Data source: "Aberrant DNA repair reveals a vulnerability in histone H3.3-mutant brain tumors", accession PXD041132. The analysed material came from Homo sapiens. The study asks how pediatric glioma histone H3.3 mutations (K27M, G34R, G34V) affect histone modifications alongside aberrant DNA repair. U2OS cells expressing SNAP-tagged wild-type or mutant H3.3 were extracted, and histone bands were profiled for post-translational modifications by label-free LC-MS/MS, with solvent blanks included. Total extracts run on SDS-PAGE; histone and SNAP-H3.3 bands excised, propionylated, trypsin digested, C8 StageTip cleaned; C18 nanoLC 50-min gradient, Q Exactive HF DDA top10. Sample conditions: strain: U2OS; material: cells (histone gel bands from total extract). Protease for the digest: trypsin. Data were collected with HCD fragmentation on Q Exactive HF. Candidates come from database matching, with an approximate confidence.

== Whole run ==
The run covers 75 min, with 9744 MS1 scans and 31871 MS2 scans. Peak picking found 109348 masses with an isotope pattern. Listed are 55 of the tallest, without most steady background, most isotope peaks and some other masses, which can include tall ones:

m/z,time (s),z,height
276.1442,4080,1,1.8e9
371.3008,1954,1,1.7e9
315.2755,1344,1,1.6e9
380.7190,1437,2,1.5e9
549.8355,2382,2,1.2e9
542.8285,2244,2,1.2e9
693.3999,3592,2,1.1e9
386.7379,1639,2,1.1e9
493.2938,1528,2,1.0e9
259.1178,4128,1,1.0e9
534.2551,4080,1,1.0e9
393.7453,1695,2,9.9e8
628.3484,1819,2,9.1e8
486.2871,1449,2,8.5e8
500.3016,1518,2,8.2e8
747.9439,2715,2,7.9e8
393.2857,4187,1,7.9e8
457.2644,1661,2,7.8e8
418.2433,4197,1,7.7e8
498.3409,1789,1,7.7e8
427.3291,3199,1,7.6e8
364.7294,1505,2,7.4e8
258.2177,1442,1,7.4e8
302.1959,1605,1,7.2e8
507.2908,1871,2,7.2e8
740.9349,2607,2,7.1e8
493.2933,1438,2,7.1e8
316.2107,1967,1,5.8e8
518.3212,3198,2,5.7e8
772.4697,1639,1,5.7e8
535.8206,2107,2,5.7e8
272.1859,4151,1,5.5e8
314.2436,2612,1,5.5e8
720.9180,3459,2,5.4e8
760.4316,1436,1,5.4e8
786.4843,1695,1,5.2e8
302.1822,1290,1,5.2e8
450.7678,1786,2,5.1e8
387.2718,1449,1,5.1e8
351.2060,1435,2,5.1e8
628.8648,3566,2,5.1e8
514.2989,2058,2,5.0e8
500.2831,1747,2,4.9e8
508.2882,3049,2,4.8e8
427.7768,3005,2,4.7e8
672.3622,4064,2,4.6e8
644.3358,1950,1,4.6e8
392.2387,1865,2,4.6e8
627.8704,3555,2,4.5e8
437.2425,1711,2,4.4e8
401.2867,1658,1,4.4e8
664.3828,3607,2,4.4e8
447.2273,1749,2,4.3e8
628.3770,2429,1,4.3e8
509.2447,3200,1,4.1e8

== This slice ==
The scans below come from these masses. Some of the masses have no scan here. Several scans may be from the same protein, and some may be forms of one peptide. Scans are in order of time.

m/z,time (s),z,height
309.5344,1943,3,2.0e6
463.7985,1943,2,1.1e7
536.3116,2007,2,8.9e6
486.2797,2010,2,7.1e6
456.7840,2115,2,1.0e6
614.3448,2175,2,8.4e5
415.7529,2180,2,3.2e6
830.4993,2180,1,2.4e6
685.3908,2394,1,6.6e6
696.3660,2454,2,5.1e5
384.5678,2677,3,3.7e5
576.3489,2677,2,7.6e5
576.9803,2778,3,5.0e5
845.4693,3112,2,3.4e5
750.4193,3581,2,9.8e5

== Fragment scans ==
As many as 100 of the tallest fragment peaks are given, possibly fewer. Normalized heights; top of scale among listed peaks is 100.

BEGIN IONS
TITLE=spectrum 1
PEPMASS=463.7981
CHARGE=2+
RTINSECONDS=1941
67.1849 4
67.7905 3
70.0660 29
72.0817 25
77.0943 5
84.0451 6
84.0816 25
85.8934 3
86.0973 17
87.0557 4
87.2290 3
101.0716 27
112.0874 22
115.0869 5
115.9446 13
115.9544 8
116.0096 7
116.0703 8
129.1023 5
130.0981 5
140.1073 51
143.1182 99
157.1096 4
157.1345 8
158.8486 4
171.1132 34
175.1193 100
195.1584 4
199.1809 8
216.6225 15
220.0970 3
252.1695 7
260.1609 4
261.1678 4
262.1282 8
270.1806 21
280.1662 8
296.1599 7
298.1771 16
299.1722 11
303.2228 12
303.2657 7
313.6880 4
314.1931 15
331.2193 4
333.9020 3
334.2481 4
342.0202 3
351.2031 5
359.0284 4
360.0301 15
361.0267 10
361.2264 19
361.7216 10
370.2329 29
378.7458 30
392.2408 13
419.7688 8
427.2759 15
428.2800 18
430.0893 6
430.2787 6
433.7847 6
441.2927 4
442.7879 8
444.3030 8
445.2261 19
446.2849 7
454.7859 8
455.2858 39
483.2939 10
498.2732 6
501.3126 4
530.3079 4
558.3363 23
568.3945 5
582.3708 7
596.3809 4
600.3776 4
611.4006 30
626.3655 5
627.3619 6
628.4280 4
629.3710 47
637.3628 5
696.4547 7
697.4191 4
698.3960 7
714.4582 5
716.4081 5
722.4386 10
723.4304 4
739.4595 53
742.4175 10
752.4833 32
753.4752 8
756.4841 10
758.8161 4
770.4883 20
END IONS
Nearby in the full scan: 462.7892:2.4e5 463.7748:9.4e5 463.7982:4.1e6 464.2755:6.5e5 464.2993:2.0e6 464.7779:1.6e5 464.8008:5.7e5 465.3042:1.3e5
Best match: AVQK[Propionyl]LRR
Reliability: 0.90
Source protein: Endoplasmic reticulum chaperone BiP (HSPA5, P11021)
Peak annotations:
- 175.1193: y1
- 143.1182: a2
- 739.4595: y5-NH3
- 455.2858: precursor-NH3^2
- 171.1132: b2
- 752.4833: b6
- 378.7458: y5^2
- 611.4006: y4-NH3
- 370.2329: y5-NH3^2
- 101.0716: imm. Q
- 72.0817: imm. V
- 112.0874: imm. R-NH3
- 428.2800: y6^2
- 86.0973: imm. L/I
- 427.2759: y3-NH3
- 314.1931: y2-NH3
- 299.1722: b3
- 483.2939: b4
- 756.4841: y5
- 419.7688: y6-NH3^2
- 444.3030: y3
- 582.3708: int(QK[Propionyl]LR)
- 84.0451: imm. Q-NH3
- 157.1096: y1-H2O
- 596.3809: b5
- 628.4280: y4
- 331.2193: y2

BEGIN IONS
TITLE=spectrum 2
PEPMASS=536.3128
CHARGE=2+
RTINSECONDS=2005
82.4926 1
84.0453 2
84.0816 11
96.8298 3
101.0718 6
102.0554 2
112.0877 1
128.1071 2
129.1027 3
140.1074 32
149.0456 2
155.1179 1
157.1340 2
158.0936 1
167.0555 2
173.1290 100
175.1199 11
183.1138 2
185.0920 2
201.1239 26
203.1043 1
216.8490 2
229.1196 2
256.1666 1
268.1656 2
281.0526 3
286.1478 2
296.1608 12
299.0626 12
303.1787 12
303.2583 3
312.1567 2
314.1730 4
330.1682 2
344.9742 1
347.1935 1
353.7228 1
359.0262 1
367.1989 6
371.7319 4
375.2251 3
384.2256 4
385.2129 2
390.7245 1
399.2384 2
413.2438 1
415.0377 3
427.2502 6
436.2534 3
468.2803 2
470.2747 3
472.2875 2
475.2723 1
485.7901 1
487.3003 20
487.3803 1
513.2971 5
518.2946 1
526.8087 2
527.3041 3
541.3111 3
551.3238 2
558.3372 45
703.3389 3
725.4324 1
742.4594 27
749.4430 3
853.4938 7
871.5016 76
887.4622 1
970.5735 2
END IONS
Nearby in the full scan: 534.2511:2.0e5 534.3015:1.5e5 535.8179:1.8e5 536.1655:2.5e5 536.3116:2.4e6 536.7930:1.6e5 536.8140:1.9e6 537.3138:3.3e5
Best match: TVEK[Propionyl]AK[Propionyl]QR
Reliability: 0.90
Source protein: Aldehyde dehydrogenase X, mitochondrial (ALDH1B1, P30837)
Peak annotations:
- 173.1290: a2
- 871.5016: y6
- 558.3372: y4
- 742.4594: y5
- 201.1239: b2
- 487.3003: y3
- 303.1787: y2
- 296.1608: int(EK[Propionyl]-H2O)
- 175.1199: y1
- 853.4938: y6-H2O
- 101.0718: imm. Q
- 427.2502: y6-H2O^2
- 314.1730: int(EK[Propionyl])
- 371.7319: y5^2
- 384.2256: int(AK[Propionyl]Q)
- 470.2747: y3-NH3
- 527.3041: precursor-H2O^2
- 436.2534: y6^2
- 541.3111: y4-NH3
- 330.1682: b3
- 84.0453: imm. E-H2O
- 183.1138: b2-H2O
- 102.0554: imm. E
- 312.1567: b3-H2O
- 970.5735: y7
- 229.1196: int(VE)
- 485.7901: y7^2
- 256.1666: int(K[Propionyl]A)
- 112.0877: imm. R-NH3
- 413.2438: int(VEK[Propionyl])
- 725.4324: y5-NH3
- 158.0936: y1-NH3

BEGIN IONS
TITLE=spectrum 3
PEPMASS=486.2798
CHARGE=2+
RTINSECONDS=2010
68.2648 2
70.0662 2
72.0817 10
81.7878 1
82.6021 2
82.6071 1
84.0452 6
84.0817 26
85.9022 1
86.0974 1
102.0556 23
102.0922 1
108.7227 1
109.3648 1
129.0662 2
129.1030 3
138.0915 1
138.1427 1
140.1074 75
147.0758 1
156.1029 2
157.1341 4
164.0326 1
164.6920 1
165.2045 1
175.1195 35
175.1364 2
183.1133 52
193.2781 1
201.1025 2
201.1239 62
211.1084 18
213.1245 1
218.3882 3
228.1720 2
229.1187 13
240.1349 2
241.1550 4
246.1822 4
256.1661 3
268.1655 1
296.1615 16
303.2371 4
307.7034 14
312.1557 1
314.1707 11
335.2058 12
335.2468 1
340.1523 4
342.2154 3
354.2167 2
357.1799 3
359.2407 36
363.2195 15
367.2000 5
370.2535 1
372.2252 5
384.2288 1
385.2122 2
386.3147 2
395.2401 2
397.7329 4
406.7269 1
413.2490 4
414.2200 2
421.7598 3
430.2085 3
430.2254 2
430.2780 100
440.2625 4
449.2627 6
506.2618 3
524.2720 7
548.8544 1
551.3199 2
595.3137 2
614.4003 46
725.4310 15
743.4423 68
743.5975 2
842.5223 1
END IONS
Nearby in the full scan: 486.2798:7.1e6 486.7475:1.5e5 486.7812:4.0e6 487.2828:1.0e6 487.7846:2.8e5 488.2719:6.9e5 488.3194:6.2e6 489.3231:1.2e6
Best match: EVEK[Propionyl]AK[Propionyl]R
Reliability: 0.90
Source protein: Endoplasmic reticulum chaperone BiP (HSPA5, P11021)
Peak annotations:
- 430.2780: y3
- 743.4423: y5
- 201.1239: a2
- 614.4003: y4
- 359.2407: y2
- 175.1195: y1
- 102.0556: a1
- 211.1084: b2-H2O
- 296.1615: int(EK[Propionyl]-H2O)
- 363.2195: y5-H2O^2
- 725.4310: y5-H2O
- 307.7034: y4^2
- 229.1187: b2
- 314.1707: int(EK[Propionyl])
- 72.0817: imm. V
- 524.2720: b4-H2O
- 84.0452: imm. E-H2O
- 367.2000: int(EK[Propionyl]A-H2O)
- 372.2252: y5^2
- 340.1523: b3-H2O
- 413.2490: y3-NH3
- 342.2154: y2-NH3
- 421.7598: y6^2
- 256.1661: int(K[Propionyl]A)
- 228.1720: int(K[Propionyl]A-CO)
- 595.3137: b5-H2O
- 385.2122: int(EK[Propionyl]A)

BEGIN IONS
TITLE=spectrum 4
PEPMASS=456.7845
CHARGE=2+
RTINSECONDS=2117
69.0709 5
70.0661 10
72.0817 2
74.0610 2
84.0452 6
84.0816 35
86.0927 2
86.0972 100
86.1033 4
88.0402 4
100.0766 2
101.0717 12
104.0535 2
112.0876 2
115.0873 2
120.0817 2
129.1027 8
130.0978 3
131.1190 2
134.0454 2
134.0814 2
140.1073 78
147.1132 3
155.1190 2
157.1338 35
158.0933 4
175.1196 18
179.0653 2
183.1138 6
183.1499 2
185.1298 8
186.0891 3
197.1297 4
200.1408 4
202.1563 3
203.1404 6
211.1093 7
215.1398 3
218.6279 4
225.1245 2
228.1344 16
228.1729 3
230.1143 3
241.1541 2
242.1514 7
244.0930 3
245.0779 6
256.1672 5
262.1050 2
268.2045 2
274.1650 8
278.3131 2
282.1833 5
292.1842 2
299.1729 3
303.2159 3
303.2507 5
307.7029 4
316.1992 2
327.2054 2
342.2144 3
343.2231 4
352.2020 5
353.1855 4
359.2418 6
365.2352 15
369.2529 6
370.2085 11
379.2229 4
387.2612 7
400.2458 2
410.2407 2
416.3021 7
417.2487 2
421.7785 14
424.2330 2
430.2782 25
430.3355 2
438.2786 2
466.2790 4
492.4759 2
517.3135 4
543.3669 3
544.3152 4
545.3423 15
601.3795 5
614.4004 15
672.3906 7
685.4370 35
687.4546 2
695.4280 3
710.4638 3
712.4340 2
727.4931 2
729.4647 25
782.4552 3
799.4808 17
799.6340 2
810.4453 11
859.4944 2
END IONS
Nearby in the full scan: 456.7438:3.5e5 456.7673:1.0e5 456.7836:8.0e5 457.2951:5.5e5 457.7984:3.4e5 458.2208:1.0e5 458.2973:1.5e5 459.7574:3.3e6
Best match: INAK[Propionyl]AK[Propionyl]R
Reliability: 0.90
Source protein: Programmed cell death protein 4 (PDCD4, Q53EL6)
Peak annotations:
- 86.0972: imm. L/I
- 685.4370: y5
- 430.2782: y3
- 175.1196: y1
- 799.4808: y6
- 228.1344: b2
- 614.4004: y4
- 370.2085: int(NAK[Propionyl])
- 242.1514: b4^2
- 211.1093: b2-NH3
- 359.2418: y2
- 158.0933: y1-NH3
- 343.2231: y5^2
- 307.7029: y4^2
- 200.1408: a2
- 782.4552: y6-NH3
- 299.1729: b3
- 342.2144: y2-NH3
- 400.2458: y6^2
- 112.0876: imm. R-NH3
- 327.2054: int(AK[Propionyl]A)

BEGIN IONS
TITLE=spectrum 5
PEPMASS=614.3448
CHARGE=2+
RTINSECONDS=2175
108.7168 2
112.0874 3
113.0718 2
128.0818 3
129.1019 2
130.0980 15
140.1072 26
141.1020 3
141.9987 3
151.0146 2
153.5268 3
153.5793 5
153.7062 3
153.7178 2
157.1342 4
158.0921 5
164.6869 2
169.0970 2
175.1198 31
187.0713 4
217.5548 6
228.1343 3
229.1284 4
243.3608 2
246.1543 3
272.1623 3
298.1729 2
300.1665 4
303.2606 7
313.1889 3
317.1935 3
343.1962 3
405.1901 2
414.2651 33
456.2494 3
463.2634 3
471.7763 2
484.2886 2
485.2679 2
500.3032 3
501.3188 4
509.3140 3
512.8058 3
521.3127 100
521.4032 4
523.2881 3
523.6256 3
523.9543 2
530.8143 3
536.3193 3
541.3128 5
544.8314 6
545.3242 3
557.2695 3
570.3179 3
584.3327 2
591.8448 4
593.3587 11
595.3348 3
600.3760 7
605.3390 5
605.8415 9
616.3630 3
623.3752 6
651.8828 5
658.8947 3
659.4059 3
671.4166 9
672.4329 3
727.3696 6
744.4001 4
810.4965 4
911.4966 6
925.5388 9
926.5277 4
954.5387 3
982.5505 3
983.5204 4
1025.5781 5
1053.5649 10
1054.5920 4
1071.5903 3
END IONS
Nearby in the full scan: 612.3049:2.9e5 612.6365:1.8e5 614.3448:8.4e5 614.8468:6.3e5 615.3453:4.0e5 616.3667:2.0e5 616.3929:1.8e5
Best match: ADVDRAVK[Propionyl]AAR
Reliability: 0.90
Source protein: Aldehyde dehydrogenase X, mitochondrial (ALDH1B1, P30837)
Peak annotations:
- 521.3127: y9^2
- 414.2651: y7^2
- 175.1198: y1
- 1053.5649: b10
- 605.8415: precursor-NH3^2
- 925.5388: y8-NH3
- 671.4166: y6
- 600.3760: y5
- 911.4966: b8
- 727.3696: b7
- 158.0921: y1-NH3
- 605.3390: precursor-H2O^2
- 1025.5781: a10
- 501.3188: y4
- 187.0713: b2
- 229.1284: y2-NH3
- 810.4965: y7-NH3
- 300.1665: y3-NH3
- 557.2695: b5
- 112.0874: imm. R-NH3
- 954.5387: a9
- 512.8058: y9-NH3^2
- 317.1935: y3
- 463.2634: y8-NH3^2
- 456.2494: b8^2
- 570.3179: y10-NH3^2
- 982.5505: b9
- 246.1543: y2
- 484.2886: y4-NH3
- 471.7763: y8^2

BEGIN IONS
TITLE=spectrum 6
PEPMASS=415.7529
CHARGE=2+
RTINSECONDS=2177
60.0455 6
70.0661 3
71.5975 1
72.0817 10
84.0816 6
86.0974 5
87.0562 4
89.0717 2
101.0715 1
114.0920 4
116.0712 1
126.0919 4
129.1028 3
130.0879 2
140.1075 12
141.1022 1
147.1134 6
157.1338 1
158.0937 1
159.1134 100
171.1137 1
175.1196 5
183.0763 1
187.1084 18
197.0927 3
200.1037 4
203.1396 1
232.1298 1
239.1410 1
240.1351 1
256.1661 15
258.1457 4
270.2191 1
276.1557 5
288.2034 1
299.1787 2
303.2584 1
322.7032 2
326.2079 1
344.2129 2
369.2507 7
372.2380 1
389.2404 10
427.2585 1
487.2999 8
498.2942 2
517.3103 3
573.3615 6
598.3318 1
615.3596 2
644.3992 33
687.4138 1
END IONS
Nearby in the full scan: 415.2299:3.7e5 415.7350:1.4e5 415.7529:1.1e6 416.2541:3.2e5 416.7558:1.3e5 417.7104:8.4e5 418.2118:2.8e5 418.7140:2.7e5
Best match: SVAK[Propionyl]LEK
Reliability: 0.90
Source protein: Isoform 2 of Tropomyosin alpha-3 chain (TPM3, P06753-2) (or a close relative)
Peak annotations:
- 159.1134: a2
- 644.3992: y5
- 187.1084: b2
- 256.1661: int(AK[Propionyl])
- 72.0817: imm. V
- 389.2404: y3
- 369.2507: int(AK[Propionyl]L)
- 573.3615: y4
- 147.1134: y1
- 84.0816: imm. K-NH3
- 60.0455: a1
- 276.1557: y2
- 86.0974: imm. L/I
- 258.1457: b3
- 129.1028: y1-H2O
- 498.2942: int(AK[Propionyl]LE)
- 322.7032: y5^2
- 130.0879: y1-NH3
- 372.2380: y6^2
- 240.1351: b3-H2O
- 171.1137: int(VA)
- 427.2585: int(K[Propionyl]LE)

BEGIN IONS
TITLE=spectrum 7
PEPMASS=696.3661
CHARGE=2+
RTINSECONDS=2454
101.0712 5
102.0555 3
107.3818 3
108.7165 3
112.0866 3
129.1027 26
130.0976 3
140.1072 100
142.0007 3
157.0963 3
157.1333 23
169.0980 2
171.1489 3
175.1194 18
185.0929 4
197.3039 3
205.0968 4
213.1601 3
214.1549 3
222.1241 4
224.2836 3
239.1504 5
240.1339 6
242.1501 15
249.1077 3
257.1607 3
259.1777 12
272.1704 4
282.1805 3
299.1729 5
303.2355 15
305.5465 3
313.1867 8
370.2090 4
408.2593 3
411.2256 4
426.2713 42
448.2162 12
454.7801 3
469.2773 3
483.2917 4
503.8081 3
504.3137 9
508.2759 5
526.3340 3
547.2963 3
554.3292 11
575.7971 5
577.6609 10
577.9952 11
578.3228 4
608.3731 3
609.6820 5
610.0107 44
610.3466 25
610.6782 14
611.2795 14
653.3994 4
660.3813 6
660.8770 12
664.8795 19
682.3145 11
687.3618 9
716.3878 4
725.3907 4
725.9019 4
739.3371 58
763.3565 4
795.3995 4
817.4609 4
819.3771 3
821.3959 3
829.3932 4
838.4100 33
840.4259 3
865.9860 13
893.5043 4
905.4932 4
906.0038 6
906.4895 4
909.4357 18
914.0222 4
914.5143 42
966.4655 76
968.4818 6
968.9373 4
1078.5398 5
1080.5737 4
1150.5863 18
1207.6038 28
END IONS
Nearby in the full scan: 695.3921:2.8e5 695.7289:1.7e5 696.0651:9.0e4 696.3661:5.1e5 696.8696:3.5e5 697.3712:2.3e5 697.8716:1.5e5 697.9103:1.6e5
Best match: K[Propionyl]GK[Propionyl]GAVGAYGSER
Reliability: 0.90
Source protein: Tuftelin-interacting protein 11 (TFIP11, Q9UBB9)
Peak annotations:
- 966.4655: y10
- 739.3371: y7
- 426.2713: b3
- 838.4100: y8
- 1207.6038: y12
- 129.1027: int(VG-CO)
- 157.1333: a1
- 909.4357: y9
- 1150.5863: y11
- 175.1194: y1
- 242.1501: b2
- 611.2795: y5
- 448.2162: y4
- 554.3292: b5
- 682.3145: y6
- 687.3618: precursor-H2O^2
- 313.1867: int(K[Propionyl]GA)
- 299.1729: int(GK[Propionyl]G)
- 575.7971: y11^2
- 483.2917: b4
- 653.3994: b6
- 370.2090: int(GK[Propionyl]GA)
- 214.1549: a2
- 526.3340: a5
- 408.2593: b3-H2O
- 157.0963: int(VG)
- 102.0555: imm. E
- 112.0866: imm. R-NH3

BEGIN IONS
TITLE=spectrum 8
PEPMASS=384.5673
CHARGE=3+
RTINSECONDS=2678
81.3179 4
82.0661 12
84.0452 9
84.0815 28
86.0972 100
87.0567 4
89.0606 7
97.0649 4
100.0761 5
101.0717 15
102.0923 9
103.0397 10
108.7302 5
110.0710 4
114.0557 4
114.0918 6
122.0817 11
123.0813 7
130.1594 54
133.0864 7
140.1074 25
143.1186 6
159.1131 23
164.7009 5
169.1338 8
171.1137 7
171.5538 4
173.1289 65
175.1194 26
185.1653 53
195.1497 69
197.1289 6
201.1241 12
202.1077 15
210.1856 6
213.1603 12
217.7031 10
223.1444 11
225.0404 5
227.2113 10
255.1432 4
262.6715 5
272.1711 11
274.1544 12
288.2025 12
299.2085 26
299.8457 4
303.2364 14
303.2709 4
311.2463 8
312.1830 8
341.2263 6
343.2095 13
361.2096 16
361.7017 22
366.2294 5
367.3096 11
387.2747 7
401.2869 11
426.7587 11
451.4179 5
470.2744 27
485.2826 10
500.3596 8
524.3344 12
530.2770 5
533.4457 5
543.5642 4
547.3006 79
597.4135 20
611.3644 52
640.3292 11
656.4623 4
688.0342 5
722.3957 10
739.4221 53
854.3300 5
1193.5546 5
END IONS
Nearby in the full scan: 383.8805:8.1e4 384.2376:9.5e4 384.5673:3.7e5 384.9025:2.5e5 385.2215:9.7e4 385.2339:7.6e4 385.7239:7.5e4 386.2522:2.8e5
Best match: VLSIQSHVIR
Reliability: 0.99
Source protein: Pyridoxal kinase (PDXK, O00764)
Peak annotations:
- 86.0972: imm. L/I
- 195.1497: b2-H2O
- 173.1289: int(LS-CO)
- 739.4221: y6
- 185.1653: a2
- 611.3644: y5
- 470.2744: y8^2
- 175.1194: y1
- 361.7017: y6-NH3^2
- 361.2096: y6-H2O^2
- 101.0717: imm. Q
- 213.1603: b2
- 201.1241: int(LS)
- 288.2025: y2
- 524.3344: y4
- 426.7587: y7^2
- 722.3957: y6-NH3
- 84.0452: imm. Q-NH3
- 387.2747: y3
- 262.6715: y4^2
- 110.0710: imm. H

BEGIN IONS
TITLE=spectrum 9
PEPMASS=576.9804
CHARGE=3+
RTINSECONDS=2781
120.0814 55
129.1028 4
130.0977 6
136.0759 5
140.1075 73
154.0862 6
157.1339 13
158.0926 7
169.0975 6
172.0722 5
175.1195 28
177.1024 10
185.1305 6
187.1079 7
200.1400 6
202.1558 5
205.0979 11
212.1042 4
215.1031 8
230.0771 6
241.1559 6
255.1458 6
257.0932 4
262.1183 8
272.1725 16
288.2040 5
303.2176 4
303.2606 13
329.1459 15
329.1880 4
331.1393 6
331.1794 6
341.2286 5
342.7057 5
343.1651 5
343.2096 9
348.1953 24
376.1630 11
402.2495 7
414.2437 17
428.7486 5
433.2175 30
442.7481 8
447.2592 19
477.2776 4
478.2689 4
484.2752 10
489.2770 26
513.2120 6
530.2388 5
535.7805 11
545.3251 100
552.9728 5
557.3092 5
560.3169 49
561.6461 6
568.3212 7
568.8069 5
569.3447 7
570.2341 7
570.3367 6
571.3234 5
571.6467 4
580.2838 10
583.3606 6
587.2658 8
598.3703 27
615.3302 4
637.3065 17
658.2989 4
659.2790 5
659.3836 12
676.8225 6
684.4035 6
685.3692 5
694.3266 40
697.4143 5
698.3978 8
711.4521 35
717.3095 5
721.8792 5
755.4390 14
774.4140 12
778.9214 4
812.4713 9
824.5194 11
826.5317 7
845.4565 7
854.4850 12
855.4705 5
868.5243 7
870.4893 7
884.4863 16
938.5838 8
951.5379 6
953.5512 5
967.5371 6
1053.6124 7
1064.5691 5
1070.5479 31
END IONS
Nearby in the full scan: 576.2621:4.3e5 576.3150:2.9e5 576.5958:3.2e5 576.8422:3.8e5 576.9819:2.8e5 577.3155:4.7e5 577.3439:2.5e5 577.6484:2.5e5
Best match: K[Propionyl]LRETAEADVASLNR
Reliability: 0.80
Source protein: a variant or close relative of Isoform 2 of Tropomyosin alpha-3 chain (TPM3, P06753-2), if the peptide is right
Peak annotations:
- 560.3169: y5
- 1070.5479: b9
- 175.1195: y1
- 489.2770: y4
- 884.4863: b7
- 755.4390: b6
- 157.1339: a1
- 774.4140: y7
- 659.3836: y6
- 535.7805: b9^2
- 442.7481: b7^2
- 402.2495: y3
- 158.0926: y1-NH3
- 845.4565: y8
- 684.4035: b5
- 583.3606: b4
- 342.7057: b5^2
- 478.2689: b8^2

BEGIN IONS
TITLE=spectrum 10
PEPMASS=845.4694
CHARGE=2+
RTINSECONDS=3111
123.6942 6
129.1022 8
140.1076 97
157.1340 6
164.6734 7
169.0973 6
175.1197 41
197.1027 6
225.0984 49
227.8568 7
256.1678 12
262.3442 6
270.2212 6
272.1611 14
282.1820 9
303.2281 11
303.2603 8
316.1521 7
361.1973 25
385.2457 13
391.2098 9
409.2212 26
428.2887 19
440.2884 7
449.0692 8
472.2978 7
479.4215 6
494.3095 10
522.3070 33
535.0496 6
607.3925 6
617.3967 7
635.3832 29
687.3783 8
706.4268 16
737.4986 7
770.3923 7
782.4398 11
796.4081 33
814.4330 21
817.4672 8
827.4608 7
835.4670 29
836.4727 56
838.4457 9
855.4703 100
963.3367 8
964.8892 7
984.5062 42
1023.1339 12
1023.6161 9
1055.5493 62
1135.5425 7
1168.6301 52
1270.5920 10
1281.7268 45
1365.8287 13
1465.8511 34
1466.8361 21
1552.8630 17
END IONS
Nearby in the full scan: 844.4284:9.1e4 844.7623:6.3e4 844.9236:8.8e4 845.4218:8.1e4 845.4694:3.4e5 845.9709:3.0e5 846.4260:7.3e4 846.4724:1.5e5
Best match: HSK[Propionyl]LLAEPAGGLVGER
Reliability: 0.90
Source protein: Inositol-tetrakisphosphate 1-kinase (ITPK1, Q13572)
Peak annotations:
- 855.4703: y9
- 1055.5493: y11
- 836.4727: precursor-H2O^2
- 1168.6301: y12
- 225.0984: b2
- 1281.7268: y13
- 984.5062: y10
- 175.1197: y1
- 1465.8511: y14
- 522.3070: b4
- 835.4670: b7
- 635.3832: b5
- 409.2212: b3
- 1552.8630: y15
- 706.4268: b6
- 272.1611: int(SK[Propionyl])
- 385.2457: int(SK[Propionyl]L)
- 494.3095: a4
- 838.4457: y9-NH3
- 391.2098: b3-H2O
- 687.3783: y7
- 817.4672: b7-H2O
- 169.0973: int(PA)
- 607.3925: a5
- 197.1027: a2

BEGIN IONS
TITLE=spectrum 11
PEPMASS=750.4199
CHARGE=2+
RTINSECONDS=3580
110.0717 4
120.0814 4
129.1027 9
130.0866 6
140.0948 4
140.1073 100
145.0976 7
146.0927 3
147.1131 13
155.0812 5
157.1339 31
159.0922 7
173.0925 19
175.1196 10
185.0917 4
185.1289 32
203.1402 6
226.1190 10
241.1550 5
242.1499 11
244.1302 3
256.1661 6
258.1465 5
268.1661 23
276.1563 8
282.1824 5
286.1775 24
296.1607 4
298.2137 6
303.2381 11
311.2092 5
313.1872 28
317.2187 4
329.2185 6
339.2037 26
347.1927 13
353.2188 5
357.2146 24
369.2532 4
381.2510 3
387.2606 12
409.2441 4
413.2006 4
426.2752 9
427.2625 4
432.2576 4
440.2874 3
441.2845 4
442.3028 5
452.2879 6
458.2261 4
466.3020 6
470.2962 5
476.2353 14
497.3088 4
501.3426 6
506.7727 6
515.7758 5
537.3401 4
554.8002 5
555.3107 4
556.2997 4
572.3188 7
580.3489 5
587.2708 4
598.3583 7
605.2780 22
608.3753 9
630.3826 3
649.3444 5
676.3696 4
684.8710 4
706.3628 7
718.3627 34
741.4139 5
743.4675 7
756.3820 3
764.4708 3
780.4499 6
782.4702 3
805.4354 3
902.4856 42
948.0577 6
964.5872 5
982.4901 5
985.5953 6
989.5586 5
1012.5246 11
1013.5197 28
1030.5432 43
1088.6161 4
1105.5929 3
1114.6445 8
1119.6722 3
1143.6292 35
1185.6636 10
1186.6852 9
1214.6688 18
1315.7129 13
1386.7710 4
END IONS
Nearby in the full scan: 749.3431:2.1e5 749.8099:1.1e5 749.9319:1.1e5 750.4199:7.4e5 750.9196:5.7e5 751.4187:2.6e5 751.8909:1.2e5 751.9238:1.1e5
Best match: LATALQK[Propionyl]LEEAEK
Reliability: 0.90
Source protein: Isoform 2 of Tropomyosin alpha-3 chain (TPM3, P06753-2) (or a close relative)
Peak annotations:
- 1030.5432: y8
- 902.4856: y7
- 1143.6292: y9
- 718.3627: y6
- 185.1289: b2
- 157.1339: a2
- 1013.5197: y8-NH3
- 313.1872: int(QK[Propionyl])
- 339.2037: b4-H2O
- 357.2146: b4
- 286.1775: b3
- 268.1661: b3-H2O
- 605.2780: y5
- 173.0925: int(AT)
- 1214.6688: y10
- 476.2353: y4
- 347.1927: y3
- 1315.7129: y11
- 147.1131: y1
- 1012.5246: y8-H2O
- 242.1499: int(LQ)
- 226.1190: int(ATA-H2O)
- 426.2752: int(LQK[Propionyl])
- 129.1027: y1-H2O
- 276.1563: y2
- 572.3188: y9^2
- 145.0976: int(AT-CO)
- 598.3583: b6
- 130.0866: y1-NH3
- 329.2185: a4
- 298.2137: int(K[Propionyl]L)
- 452.2879: b5-H2O
- 506.7727: y8-H2O^2
- 470.2962: b5
- 442.3028: a5
- 515.7758: y8^2
- 580.3489: b6-H2O
- 258.1465: y2-H2O
- 741.4139: precursor-H2O^2
- 155.0812: int(AT-H2O)
- 458.2261: y4-H2O
- 587.2708: y5-H2O
- 684.8710: y12-H2O^2
- 556.2997: int(K[Propionyl]LEE)
- 497.3088: int(ALQK[Propionyl])
- 244.1302: int(ATA)
- 764.4708: b7-H2O

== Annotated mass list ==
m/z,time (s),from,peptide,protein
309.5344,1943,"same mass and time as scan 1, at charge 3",AVQK[Propionyl]LRR,HSPA5
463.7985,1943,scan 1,AVQK[Propionyl]LRR,HSPA5
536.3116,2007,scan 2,TVEK[Propionyl]AK[Propionyl]QR,ALDH1B1
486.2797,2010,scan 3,EVEK[Propionyl]AK[Propionyl]R,HSPA5
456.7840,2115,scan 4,INAK[Propionyl]AK[Propionyl]R,PDCD4
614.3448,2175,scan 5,ADVDRAVK[Propionyl]AAR,ALDH1B1
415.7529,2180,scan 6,SVAK[Propionyl]LEK,TPM3 (or a close relative)
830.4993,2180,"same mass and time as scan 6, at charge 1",SVAK[Propionyl]LEK,TPM3 (or a close relative)
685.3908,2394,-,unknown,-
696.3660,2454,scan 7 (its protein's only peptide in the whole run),K[Propionyl]GK[Propionyl]GAVGAYGSER,TFIP11 (rests on one peptide)
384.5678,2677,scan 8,VLSIQSHVIR,PDXK
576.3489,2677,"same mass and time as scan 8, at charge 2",VLSIQSHVIR,PDXK
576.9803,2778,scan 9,K[Propionyl]LRETAEADVASLNR (uncertain),"a variant or close relative of TPM3, if the peptide is right"
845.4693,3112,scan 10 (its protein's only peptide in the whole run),HSK[Propionyl]LLAEPAGGLVGER,ITPK1 (rests on one peptide)
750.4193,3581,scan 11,LATALQK[Propionyl]LEEAEK,TPM3 (or a close relative)

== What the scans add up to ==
- Scans 1 and 3: 2 peptides of Endoplasmic reticulum chaperone BiP (HSPA5, P11021). These scans cover residues 284-297 of its 654 residues.
- Scans 2 and 5: 2 peptides of Aldehyde dehydrogenase X, mitochondrial (ALDH1B1, P30837). These scans cover residues 74-84 and 339-346 of its 517 residues.
- Scans 6 and 11: 2 peptides of Isoform 2 of Tropomyosin alpha-3 chain (TPM3, P06753-2). These scans cover residues 70-82 and 209-215 of its 248 residues. Each could also come from a close relative. Scan 9 may belong here too.